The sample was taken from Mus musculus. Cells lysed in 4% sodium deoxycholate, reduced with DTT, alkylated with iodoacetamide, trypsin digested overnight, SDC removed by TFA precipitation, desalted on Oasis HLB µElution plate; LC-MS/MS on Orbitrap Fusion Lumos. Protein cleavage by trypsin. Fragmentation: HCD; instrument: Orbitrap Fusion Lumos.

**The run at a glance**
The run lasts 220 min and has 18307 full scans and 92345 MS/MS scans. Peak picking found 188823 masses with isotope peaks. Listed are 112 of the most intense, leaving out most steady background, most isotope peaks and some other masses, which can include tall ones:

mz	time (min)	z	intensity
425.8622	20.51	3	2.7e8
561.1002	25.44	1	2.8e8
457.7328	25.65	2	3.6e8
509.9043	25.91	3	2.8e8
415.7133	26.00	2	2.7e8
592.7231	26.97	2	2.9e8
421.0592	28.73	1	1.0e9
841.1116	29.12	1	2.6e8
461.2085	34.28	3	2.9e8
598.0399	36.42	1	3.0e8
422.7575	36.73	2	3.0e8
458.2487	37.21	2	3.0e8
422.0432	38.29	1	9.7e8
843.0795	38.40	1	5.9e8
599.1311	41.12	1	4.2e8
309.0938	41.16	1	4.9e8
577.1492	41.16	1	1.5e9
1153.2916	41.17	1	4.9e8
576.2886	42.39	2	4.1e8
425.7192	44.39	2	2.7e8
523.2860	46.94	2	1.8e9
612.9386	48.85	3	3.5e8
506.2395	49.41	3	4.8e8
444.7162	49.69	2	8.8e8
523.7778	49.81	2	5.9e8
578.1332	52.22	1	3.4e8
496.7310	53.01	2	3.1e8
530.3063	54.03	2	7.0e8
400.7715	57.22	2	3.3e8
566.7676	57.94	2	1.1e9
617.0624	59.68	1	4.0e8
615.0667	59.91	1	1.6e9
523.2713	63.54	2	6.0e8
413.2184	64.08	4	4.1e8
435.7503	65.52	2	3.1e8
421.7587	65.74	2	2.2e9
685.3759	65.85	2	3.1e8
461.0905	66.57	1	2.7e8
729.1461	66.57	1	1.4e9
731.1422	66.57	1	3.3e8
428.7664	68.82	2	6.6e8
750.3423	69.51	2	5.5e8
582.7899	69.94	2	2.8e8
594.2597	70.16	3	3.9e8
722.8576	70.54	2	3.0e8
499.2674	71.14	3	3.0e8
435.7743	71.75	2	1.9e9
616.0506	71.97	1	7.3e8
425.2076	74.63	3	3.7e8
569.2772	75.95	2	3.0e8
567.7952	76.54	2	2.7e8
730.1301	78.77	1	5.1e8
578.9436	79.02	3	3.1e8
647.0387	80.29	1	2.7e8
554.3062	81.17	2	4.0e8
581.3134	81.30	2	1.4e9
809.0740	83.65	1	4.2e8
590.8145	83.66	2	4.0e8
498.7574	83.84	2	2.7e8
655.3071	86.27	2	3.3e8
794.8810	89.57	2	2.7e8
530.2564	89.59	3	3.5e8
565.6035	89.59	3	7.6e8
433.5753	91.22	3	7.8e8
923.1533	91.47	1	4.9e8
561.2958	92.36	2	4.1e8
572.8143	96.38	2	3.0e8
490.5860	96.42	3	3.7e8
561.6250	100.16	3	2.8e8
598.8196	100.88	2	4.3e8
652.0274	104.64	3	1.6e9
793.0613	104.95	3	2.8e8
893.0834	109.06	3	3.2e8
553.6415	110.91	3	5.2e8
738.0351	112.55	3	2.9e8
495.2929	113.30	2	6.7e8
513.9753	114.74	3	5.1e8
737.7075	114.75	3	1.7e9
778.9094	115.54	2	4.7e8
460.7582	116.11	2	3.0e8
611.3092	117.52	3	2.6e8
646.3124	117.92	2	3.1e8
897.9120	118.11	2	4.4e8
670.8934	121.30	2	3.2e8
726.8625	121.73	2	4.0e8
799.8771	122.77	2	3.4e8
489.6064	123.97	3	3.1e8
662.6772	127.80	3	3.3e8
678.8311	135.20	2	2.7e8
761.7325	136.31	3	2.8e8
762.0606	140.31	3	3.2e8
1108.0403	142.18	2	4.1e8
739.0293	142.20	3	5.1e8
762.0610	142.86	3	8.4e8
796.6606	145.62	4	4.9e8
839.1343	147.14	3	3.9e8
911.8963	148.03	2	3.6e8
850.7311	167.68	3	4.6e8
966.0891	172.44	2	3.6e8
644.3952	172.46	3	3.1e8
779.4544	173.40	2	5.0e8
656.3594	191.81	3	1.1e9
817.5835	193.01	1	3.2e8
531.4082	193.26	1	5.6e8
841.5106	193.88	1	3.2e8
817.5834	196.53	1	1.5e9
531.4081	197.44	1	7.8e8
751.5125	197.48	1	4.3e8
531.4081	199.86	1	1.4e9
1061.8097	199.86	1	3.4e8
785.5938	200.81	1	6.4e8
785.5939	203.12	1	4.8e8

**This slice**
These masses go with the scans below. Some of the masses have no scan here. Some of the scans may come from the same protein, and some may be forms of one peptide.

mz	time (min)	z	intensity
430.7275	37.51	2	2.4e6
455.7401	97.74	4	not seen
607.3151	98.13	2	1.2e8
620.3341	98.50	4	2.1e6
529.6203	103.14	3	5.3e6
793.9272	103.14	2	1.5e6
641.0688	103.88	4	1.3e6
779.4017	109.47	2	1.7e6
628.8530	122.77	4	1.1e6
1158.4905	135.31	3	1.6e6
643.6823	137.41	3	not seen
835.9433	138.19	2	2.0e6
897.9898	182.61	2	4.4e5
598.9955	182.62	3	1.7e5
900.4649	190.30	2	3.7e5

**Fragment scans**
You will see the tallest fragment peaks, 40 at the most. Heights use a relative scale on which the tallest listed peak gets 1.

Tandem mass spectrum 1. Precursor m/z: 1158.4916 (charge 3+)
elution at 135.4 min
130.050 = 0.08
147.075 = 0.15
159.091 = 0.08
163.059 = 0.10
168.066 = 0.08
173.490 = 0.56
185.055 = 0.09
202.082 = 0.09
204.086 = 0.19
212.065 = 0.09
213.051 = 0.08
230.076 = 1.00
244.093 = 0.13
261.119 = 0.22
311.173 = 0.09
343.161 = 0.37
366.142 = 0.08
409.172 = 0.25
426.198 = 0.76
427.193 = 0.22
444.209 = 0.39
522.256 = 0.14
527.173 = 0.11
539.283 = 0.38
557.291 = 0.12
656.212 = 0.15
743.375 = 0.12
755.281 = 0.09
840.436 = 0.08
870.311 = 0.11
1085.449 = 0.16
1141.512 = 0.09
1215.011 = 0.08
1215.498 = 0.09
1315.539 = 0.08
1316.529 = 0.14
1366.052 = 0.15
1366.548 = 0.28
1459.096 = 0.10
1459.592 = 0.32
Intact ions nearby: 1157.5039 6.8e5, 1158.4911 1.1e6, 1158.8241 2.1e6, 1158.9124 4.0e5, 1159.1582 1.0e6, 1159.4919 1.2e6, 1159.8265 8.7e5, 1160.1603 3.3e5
First choice: DNLTLWTSDMQGDGEEQNKEALQDVEDENQ and a sodium ion in place of a proton (+21.982 Da), position not fixed by the fragments
Assignment confidence: 40%
Next best: something else [60%]
From: 14-3-3 protein epsilon (Ywhae, P62259), if the peptide is right
Annotated peaks:
  230.076 b2
  426.198 b4-H2O
  444.209 b4
  539.283 b5-H2O
  343.161 b3
  1459.592 b13-H2O
  1366.548 y24++ M+1
  261.119 y2
  656.212 y5
  147.075 y1
  1366.052 y24++
  244.093 y2-NH3
  557.291 b5
  743.375 b6
  870.311 y7
  527.173 y4
  1459.096 y25++
  212.065 b2-H2O
  755.281 y6
  202.082 a2
  130.050 y1-NH3
  159.091 imm W
  1315.539 y23++
  213.051 b2-NH3

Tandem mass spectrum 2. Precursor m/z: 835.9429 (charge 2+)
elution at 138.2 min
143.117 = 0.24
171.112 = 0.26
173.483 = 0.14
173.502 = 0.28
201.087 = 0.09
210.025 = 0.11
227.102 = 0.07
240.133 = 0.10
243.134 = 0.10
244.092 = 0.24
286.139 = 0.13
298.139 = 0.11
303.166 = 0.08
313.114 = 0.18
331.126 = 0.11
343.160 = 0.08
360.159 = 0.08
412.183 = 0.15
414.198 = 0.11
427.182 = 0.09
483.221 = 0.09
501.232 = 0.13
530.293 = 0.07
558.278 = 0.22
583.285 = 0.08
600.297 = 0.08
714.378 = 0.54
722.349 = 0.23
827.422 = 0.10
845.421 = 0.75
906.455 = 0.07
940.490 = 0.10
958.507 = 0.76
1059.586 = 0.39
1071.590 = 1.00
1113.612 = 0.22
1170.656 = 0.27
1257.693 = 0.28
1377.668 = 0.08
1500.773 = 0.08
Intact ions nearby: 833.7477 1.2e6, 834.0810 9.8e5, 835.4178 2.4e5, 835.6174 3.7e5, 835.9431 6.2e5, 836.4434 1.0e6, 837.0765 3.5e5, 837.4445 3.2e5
First choice: AVDQSVLLMRPEAEL
Assignment confidence: 99%
From: Alpha-2-macroglobulin (A2M, Q7SIH1, Bos taurus), a common contaminant
Annotated peaks:
  1071.590 y9
  958.507 y8
  845.421 y7
  714.378 y6
  1257.693 y11
  1170.656 y10
  171.112 b2
  143.117 a2
  244.092 internal DQ
  1113.612 b10
  558.278 y5
  313.114 internal DQS-H2O
  286.139 b3
  501.232 b5
  331.126 internal DQS
  298.139 internal PEA
  414.198 b4
  940.490 b9-NH3
  827.422 precursor-NH3++
  243.134 y2-H2O
  483.221 b5-H2O
  427.182 internal PEAE
  201.087 internal EA
  1500.773 y13
  600.297 b6
  343.160 internal VDQ
  227.102 internal PE

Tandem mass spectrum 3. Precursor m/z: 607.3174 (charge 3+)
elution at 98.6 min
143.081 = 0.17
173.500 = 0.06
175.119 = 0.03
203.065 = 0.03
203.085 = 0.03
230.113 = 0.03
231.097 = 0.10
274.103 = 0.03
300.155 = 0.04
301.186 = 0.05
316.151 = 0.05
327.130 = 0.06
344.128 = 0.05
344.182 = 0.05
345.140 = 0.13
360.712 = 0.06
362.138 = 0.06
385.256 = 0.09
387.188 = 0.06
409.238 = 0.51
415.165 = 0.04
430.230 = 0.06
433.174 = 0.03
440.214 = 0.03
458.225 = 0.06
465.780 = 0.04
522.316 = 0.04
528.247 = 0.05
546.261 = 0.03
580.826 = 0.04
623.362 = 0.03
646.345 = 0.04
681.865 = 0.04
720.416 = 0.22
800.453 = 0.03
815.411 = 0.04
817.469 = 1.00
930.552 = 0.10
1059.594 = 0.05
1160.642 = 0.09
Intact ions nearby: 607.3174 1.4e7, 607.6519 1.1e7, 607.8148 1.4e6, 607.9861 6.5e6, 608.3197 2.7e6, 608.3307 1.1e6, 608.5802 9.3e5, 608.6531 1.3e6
First choice: AASDIAMTELPPTHPIR
Assignment confidence: 99%
From: 14-3-3 protein epsilon (Ywhae, P62259)
Annotated peaks:
  817.469 y7
  409.238 y7++
  720.416 y6
  143.081 b2
  345.140 b4
  930.552 y8
  231.097 internal TE
  385.256 y3
  1160.642 y10
  362.138 internal MTE
  360.712 y6++
  327.130 b4-H2O
  430.230 a5
  458.225 b5
  387.188 internal ASDI
  1059.594 y9
  316.151 internal SDI
  344.182 internal TEL
  344.128 internal MTE-H2O
  681.865 y12++
  300.155 internal DIA
  580.826 y10++
  646.345 y11++
  522.316 y4
  465.780 y8++
  230.113 b3
  274.103 internal ASD
  175.119 y1
  203.065 internal SD
  433.174 internal AMTE
  623.362 y5
  203.085 internal AM
  440.214 b5-H2O

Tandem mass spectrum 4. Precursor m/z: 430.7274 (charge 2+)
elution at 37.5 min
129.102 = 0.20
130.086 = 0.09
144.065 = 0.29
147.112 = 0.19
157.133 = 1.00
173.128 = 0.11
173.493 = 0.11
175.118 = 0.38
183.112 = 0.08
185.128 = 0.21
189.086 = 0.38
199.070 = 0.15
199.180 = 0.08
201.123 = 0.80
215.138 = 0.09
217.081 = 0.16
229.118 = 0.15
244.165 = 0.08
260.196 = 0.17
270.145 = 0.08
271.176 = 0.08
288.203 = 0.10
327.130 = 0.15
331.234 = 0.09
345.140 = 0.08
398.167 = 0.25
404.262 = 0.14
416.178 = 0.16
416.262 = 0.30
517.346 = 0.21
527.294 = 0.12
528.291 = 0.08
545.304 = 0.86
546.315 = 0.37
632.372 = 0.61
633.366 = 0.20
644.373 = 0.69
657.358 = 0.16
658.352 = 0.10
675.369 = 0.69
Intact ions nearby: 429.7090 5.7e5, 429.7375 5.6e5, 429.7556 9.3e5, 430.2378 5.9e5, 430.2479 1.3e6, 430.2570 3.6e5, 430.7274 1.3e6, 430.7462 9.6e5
First choice: DTVEQLR
Assignment confidence: 99%
From: Methionine--tRNA ligase, cytoplasmic (Mars1, Q68FL6)
Annotated peaks:
  545.304 y4
  644.373 y5
  189.086 a2
  175.118 y1
  416.262 y3
  217.081 b2
  199.070 b2-H2O
  527.294 y4-H2O
  288.203 y2
  271.176 y2-NH3

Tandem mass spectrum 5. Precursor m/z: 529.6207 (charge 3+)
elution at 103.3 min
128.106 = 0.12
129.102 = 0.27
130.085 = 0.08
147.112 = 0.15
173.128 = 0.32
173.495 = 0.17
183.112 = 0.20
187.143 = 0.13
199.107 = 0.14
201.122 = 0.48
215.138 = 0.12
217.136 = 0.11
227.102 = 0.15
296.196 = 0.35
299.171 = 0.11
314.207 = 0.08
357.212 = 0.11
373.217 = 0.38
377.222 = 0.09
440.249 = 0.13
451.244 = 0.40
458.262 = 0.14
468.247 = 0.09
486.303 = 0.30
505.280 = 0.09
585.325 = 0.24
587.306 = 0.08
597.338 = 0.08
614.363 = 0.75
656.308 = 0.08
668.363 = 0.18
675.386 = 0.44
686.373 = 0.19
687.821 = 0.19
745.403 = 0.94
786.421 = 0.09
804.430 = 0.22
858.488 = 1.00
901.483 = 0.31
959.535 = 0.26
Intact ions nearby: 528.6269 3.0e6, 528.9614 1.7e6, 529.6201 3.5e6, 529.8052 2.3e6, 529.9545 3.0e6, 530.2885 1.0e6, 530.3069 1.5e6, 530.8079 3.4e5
First choice: DLKEVTPEGLQMVK
Assignment confidence: 99%
From: Bifunctional phosphoribosylaminoimidazole carboxylase/phosphoribosylaminoimidazole succinocarboxamide synthetase (Paics, Q9DCL9)
Annotated peaks:
  201.122 a2
  675.386 y6
  451.244 y8++
  901.483 y8
  129.102 y1-H2O
  585.325 b5
  804.430 y7
  686.373 b6
  668.363 b6-H2O
  147.112 y1
  458.262 internal KEVT
  357.212 b3
  299.171 internal GLQ
  468.247 b4-H2O
  377.222 y3
  505.280 y4
  786.421 y7-H2O
  130.085 y1-NH3
  656.308 internal PEGLQM

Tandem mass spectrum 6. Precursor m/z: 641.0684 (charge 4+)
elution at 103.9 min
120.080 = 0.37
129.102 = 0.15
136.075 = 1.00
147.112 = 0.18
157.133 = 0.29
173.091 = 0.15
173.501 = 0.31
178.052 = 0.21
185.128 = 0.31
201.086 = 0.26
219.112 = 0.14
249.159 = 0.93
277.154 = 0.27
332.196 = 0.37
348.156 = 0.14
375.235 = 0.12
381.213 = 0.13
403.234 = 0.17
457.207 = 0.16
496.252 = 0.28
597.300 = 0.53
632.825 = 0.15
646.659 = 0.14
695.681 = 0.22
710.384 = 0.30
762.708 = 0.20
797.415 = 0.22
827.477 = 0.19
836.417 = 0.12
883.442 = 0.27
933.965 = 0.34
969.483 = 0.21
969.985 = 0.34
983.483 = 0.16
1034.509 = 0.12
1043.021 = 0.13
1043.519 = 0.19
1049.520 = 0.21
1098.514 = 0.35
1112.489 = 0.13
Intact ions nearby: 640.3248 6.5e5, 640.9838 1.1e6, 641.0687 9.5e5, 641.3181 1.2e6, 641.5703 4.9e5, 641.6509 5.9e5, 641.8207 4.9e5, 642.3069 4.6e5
First choice: YLAEFATGN(deam)DRKEAAENSLVAYK
Assignment confidence: 80%
Next best: YLAEFATGNDRKEAAEN(deam)SLVAYK [5%]; something else [15%]
Too few site-determining ions to place the modification firmly.
From: 14-3-3 protein epsilon (Ywhae, P62259)
Annotated peaks for the first candidate:
  136.075 imm Y
  249.159 a2
  120.080 imm F
  933.965 y17++
  969.985 y18++ M+1
  185.128 internal LA
  157.133 internal LA-CO
  883.442 y16++
  277.154 b2
  201.086 internal AE
  695.681 y19+++
  797.415 y14++
  969.483 y18++
  1043.519 y19++ M+1
  147.112 y1
  173.091 internal AT
  129.102 y1-H2O
  646.659 y18+++
  219.112 internal FA
  348.156 internal AEF
  1043.021 y19++
  381.213 y3
  1034.509 y19-NH3++

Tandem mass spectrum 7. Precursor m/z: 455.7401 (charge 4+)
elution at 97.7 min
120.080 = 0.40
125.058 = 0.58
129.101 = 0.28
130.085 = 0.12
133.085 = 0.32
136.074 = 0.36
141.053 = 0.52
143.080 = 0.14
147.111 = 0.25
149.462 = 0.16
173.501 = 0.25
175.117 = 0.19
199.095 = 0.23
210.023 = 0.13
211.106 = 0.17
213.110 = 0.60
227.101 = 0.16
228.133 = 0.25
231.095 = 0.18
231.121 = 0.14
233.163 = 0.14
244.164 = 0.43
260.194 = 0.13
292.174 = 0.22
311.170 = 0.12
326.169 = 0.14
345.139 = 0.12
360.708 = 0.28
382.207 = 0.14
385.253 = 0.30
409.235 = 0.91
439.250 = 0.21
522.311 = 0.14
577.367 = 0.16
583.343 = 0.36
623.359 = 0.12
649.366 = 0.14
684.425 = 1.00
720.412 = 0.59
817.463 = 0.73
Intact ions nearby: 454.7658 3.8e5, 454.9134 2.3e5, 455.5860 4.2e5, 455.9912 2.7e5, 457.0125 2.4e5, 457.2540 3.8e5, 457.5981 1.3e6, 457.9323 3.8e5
The same neutral mass as scan 3, in a different charge state. Shared peaks include scan 3's y1, y3, y4, y5, y6, y6++, y7 and y7++.
First choice: AASDIAMTELPPTHPIR
Assignment confidence: 99%
From: 14-3-3 protein epsilon (Ywhae, P62259)
Annotated peaks:
  409.235 y7++
  817.463 y7
  720.412 y6
  385.253 y3
  360.708 y6++
  175.117 y1
  522.311 y4
  143.080 b2
  623.359 y5
  345.139 b4

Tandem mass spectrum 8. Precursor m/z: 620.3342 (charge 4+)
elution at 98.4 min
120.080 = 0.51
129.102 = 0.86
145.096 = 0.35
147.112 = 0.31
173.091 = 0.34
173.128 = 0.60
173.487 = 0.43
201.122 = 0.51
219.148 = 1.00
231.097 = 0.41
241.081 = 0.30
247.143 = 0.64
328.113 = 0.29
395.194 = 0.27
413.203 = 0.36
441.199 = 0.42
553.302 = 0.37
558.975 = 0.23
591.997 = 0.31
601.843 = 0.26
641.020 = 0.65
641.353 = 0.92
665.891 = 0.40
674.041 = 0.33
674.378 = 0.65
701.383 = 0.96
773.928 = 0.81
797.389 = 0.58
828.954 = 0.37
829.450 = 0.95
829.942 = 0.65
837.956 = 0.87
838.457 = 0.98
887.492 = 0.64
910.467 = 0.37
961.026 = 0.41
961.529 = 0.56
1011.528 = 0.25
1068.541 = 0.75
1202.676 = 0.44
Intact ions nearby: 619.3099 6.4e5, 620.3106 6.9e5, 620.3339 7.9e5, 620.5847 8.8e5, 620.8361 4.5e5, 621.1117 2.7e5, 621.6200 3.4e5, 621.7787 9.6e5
First choice: EESLVFVQTDKPIYKPEQTVK
Assignment confidence: 90%
From: Alpha-2-macroglobulin (A2M, Q7SIH1, Bos taurus), a common contaminant
Annotated peaks:
  219.148 internal VF-CO
  838.457 y14++ M+1
  701.383 y6
  829.450 y14-NH3++
  641.353 y16+++ M+1
  837.956 y14++
  129.102 y1-H2O
  773.928 y13++
  674.378 y17+++ M+1
  641.020 y16+++
  887.492 y15++
  247.143 internal VF
  173.128 internal SL-CO
  961.529 y16++ M+1
  201.122 internal SL
  120.080 imm F
  1202.676 y10
  441.199 b4-H2O
  231.097 a2
  961.026 y16++
  665.891 y11++
  828.954 y14-H2O++
  674.041 y17+++
  147.112 y1
  591.997 y15+++
  241.081 b2-H2O
  328.113 b3-H2O
  601.843 y10++
  558.975 y14+++

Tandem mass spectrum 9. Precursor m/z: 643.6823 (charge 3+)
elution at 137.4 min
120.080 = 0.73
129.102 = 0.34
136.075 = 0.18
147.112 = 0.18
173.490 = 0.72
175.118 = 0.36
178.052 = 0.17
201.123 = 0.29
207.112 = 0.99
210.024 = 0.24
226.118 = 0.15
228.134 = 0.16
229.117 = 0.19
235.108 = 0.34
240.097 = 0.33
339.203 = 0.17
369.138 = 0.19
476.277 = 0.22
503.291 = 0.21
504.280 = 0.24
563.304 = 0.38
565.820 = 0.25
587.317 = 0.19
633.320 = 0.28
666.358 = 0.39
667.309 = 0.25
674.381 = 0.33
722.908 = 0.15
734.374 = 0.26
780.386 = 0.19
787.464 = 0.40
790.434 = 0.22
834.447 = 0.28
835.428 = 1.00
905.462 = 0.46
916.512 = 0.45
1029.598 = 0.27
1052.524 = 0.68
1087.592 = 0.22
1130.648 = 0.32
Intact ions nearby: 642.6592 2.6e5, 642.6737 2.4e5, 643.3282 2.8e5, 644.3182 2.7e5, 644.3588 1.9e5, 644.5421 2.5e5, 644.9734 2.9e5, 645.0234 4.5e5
First choice: QQEVEAITLELEELKR via the M+1 peak
Assignment confidence: 90%
Annotated peaks:
  916.512 y7
  787.464 y6
  175.118 y1
  240.097 b2-NH3
  674.381 y5
  1130.648 y9
  1029.598 y8
  667.309 b6-H2O
  565.820 y9++
  369.138 b3-NH3
  780.386 b7-H2O

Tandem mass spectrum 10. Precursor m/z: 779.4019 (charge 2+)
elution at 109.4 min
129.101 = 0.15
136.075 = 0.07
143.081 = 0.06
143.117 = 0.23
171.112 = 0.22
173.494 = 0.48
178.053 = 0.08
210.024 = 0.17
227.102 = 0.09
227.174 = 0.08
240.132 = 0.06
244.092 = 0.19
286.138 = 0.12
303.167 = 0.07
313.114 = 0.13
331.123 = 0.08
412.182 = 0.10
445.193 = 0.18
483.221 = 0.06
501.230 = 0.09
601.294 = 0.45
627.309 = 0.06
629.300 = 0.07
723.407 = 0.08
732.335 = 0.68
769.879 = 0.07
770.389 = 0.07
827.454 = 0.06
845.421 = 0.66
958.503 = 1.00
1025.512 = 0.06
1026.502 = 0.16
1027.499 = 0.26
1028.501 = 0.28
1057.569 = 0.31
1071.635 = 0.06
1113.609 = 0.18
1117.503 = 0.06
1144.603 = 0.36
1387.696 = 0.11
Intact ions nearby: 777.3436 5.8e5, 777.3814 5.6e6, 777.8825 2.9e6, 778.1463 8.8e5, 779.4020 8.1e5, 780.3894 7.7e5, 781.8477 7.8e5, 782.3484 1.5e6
Compared with scan 2, the neutral mass is about 113.08 Da lighter. Recurring here: scan 2's b2, b3, b5 and b10. Moved by the same mass: that scan's y5 to 445.193 (y4 here), y6 to 601.294 (y5 here), y7 to 732.335 (y6 here), y8 to 845.421 (y7 here), y9 to 958.503 (y8 here).
First choice: AVDQSVLLMRPEAE
Assignment confidence: 99%
From: Alpha-2-macroglobulin (A2M, Q7SIH1, Bos taurus), a common contaminant
Annotated peaks:
  958.503 y8
  732.335 y6
  845.421 y7
  601.294 y5
  1144.603 y10
  1057.569 y9
  143.117 a2
  171.112 b2
  244.092 internal DQ
  445.193 y4
  1113.609 b10
  313.114 internal DQS-H2O
  286.138 b3
  1387.696 y12
  227.102 internal PE
  501.230 b5
  227.174 internal LL
  331.123 internal DQS
  770.389 precursor-H2O++
  483.221 b5-H2O

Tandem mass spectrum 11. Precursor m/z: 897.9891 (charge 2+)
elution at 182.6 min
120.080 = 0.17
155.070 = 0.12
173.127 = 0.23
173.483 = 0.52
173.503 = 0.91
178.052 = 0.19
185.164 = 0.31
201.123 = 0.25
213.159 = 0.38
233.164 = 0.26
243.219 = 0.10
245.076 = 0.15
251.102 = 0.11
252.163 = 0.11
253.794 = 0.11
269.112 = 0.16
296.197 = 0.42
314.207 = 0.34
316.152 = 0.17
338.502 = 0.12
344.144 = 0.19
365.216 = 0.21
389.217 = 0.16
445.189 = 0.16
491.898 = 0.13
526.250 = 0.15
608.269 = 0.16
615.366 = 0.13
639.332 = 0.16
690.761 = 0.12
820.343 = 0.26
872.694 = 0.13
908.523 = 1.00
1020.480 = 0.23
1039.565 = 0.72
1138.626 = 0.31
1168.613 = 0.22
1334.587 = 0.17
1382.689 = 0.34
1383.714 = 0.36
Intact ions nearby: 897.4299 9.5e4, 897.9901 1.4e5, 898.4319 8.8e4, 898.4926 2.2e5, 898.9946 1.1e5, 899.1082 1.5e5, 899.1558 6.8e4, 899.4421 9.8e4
First choice: LVTVDEVMPSFLVAFK
Assignment confidence: 90%
From: Octanoyl-[acyl-carrier-protein]:protein N-octanoyltransferase LIPT2, mitochondrial (Lipt2, Q9D009)
Annotated peaks:
  908.523 y8
  1039.565 y9
  296.197 b3-H2O
  213.159 b2
  1382.689 y12
  314.207 b3
  1138.626 y10
  185.164 a2
  201.123 internal VT
  173.127 internal VT-CO
  365.216 y3
  344.144 internal VDE
  120.080 imm F
  445.189 internal TVDE
  639.332 b6-H2O
  245.076 internal DE

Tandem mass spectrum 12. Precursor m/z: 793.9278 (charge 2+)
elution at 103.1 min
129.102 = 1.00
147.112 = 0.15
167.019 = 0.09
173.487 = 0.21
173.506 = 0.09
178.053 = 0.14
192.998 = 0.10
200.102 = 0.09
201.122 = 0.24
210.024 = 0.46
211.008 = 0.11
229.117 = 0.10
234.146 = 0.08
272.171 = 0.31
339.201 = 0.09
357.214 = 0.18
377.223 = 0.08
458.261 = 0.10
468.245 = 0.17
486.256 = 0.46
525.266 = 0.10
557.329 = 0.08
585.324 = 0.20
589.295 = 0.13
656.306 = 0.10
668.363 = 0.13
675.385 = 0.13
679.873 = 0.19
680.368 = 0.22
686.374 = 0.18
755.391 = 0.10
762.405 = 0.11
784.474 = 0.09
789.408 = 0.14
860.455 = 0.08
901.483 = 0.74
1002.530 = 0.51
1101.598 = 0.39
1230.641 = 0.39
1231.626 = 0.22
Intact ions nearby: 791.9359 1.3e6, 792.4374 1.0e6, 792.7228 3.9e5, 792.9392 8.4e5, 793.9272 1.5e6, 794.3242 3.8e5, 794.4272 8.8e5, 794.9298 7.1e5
The same neutral mass as scan 5, in a different charge state and at about the same time. Recurring here: that scan's b3, b5, b6, y1, y3, y6 and y8.
First choice: DLKEVTPEGLQMVK
Assignment confidence: 99%
From: Bifunctional phosphoribosylaminoimidazole carboxylase/phosphoribosylaminoimidazole succinocarboxamide synthetase (Paics, Q9DCL9)
Annotated peaks:
  129.102 y1-H2O
  901.483 y8
  1002.530 y9
  486.256 b4
  1101.598 y10
  1230.641 y11
  201.122 a2
  680.368 y12++ M+1
  585.324 b5
  679.873 y12++
  686.374 b6
  357.214 b3
  468.245 b4-H2O
  147.112 y1
  668.363 b6-H2O
  675.385 y6
  229.117 b2
  525.266 internal PEGLQ
  656.306 internal PEGLQM
  458.261 a4
  339.201 b3-H2O
  377.223 y3
  557.329 a5

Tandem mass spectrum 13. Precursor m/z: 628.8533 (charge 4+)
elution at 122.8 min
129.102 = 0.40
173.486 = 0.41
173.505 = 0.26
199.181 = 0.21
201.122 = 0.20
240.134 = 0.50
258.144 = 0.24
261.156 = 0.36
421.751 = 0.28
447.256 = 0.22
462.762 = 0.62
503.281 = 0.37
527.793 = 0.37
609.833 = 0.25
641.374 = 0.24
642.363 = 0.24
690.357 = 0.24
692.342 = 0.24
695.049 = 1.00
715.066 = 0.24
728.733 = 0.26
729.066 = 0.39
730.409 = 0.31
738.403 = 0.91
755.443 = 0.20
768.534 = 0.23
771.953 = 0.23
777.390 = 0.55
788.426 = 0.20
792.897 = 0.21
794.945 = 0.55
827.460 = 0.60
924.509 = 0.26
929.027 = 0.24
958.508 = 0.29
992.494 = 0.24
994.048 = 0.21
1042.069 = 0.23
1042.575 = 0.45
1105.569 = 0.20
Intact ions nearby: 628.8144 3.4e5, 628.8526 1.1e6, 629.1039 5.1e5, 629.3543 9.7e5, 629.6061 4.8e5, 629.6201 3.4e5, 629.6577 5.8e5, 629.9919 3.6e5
First choice: GTVIIIANHGDRIDIPPGAVLENK
Assignment confidence: 90%
From: UTP--glucose-1-phosphate uridylyltransferase (Ugp2, Q91ZJ5)
Annotated peaks:
  738.403 b14++
  462.762 y9++
  827.460 y8
  794.945 b15++
  240.134 b3-H2O
  129.102 y1-H2O
  503.281 y4
  261.156 y2
  730.409 y7
  958.508 y18++
  924.509 y9
  258.144 b3
  788.426 y15-H2O++

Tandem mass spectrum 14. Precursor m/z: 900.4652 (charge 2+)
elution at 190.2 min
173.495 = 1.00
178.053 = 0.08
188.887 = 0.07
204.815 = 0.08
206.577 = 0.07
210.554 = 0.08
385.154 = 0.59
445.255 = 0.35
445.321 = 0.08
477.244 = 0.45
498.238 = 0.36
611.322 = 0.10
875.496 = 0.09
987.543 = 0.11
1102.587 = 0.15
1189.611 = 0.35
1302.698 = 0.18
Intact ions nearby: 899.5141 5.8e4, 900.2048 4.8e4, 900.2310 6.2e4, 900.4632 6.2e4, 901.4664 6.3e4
First choice: C(cam)LQ(-nh3)LLSDLEELEAKR
Assignment confidence: 40%
Next best: something else [60%]
From: Vacuolar ATPase assembly protein VMA22 (Vma22, Q8VE99), if the peptide is right
Annotated peaks:
  385.154 b3
  498.238 b4
  1189.611 y10
  1302.698 y11
  1102.587 y9
  987.543 y8
  611.322 b5

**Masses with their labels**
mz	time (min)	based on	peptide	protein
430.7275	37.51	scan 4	DTVEQLR	Mars1
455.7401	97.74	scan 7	AASDIAMTELPPTHPIR	Ywhae
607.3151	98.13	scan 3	AASDIAMTELPPTHPIR	Ywhae
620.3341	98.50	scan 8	EESLVFVQTDKPIYKPEQTVK	A2M of Bos taurus, a contaminant
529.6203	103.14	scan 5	DLKEVTPEGLQMVK	Paics
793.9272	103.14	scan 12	DLKEVTPEGLQMVK	Paics
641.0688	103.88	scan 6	YLAEFATGN(deam)DRKEAAENSLVAYK (site uncertain)	Ywhae
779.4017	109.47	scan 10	AVDQSVLLMRPEAE	A2M of Bos taurus, a contaminant
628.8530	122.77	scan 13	GTVIIIANHGDRIDIPPGAVLENK	Ugp2
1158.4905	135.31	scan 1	DNLTLWTSDMQGDGEEQNKEALQDVEDENQ plus a sodium ion in place of a proton (+21.982 Da), site not determined (only a guess)	Ywhae, if the peptide is right
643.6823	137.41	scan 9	QQEVEAITLELEELKR via the M+1 peak	-
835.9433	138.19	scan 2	AVDQSVLLMRPEAEL	A2M of Bos taurus, a contaminant
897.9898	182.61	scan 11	LVTVDEVMPSFLVAFK	Lipt2
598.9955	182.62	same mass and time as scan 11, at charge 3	LVTVDEVMPSFLVAFK	Lipt2
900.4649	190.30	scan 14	C(cam)LQ(-nh3)LLSDLEELEAKR (only a guess)	Vma22, if the peptide is right

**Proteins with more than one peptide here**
- Scans 2, 8 and 10: 3 peptides of Alpha-2-macroglobulin (A2M, Q7SIH1, Bos taurus), a common contaminant. These scans cover residues 125-145 and 599-613 of its 1510 residues.
- Scans 3, 6 and 7: 2 peptides of 14-3-3 protein epsilon (Ywhae, P62259). These scans cover residues 131-170 of its 255 residues. Scan 1 may belong here too.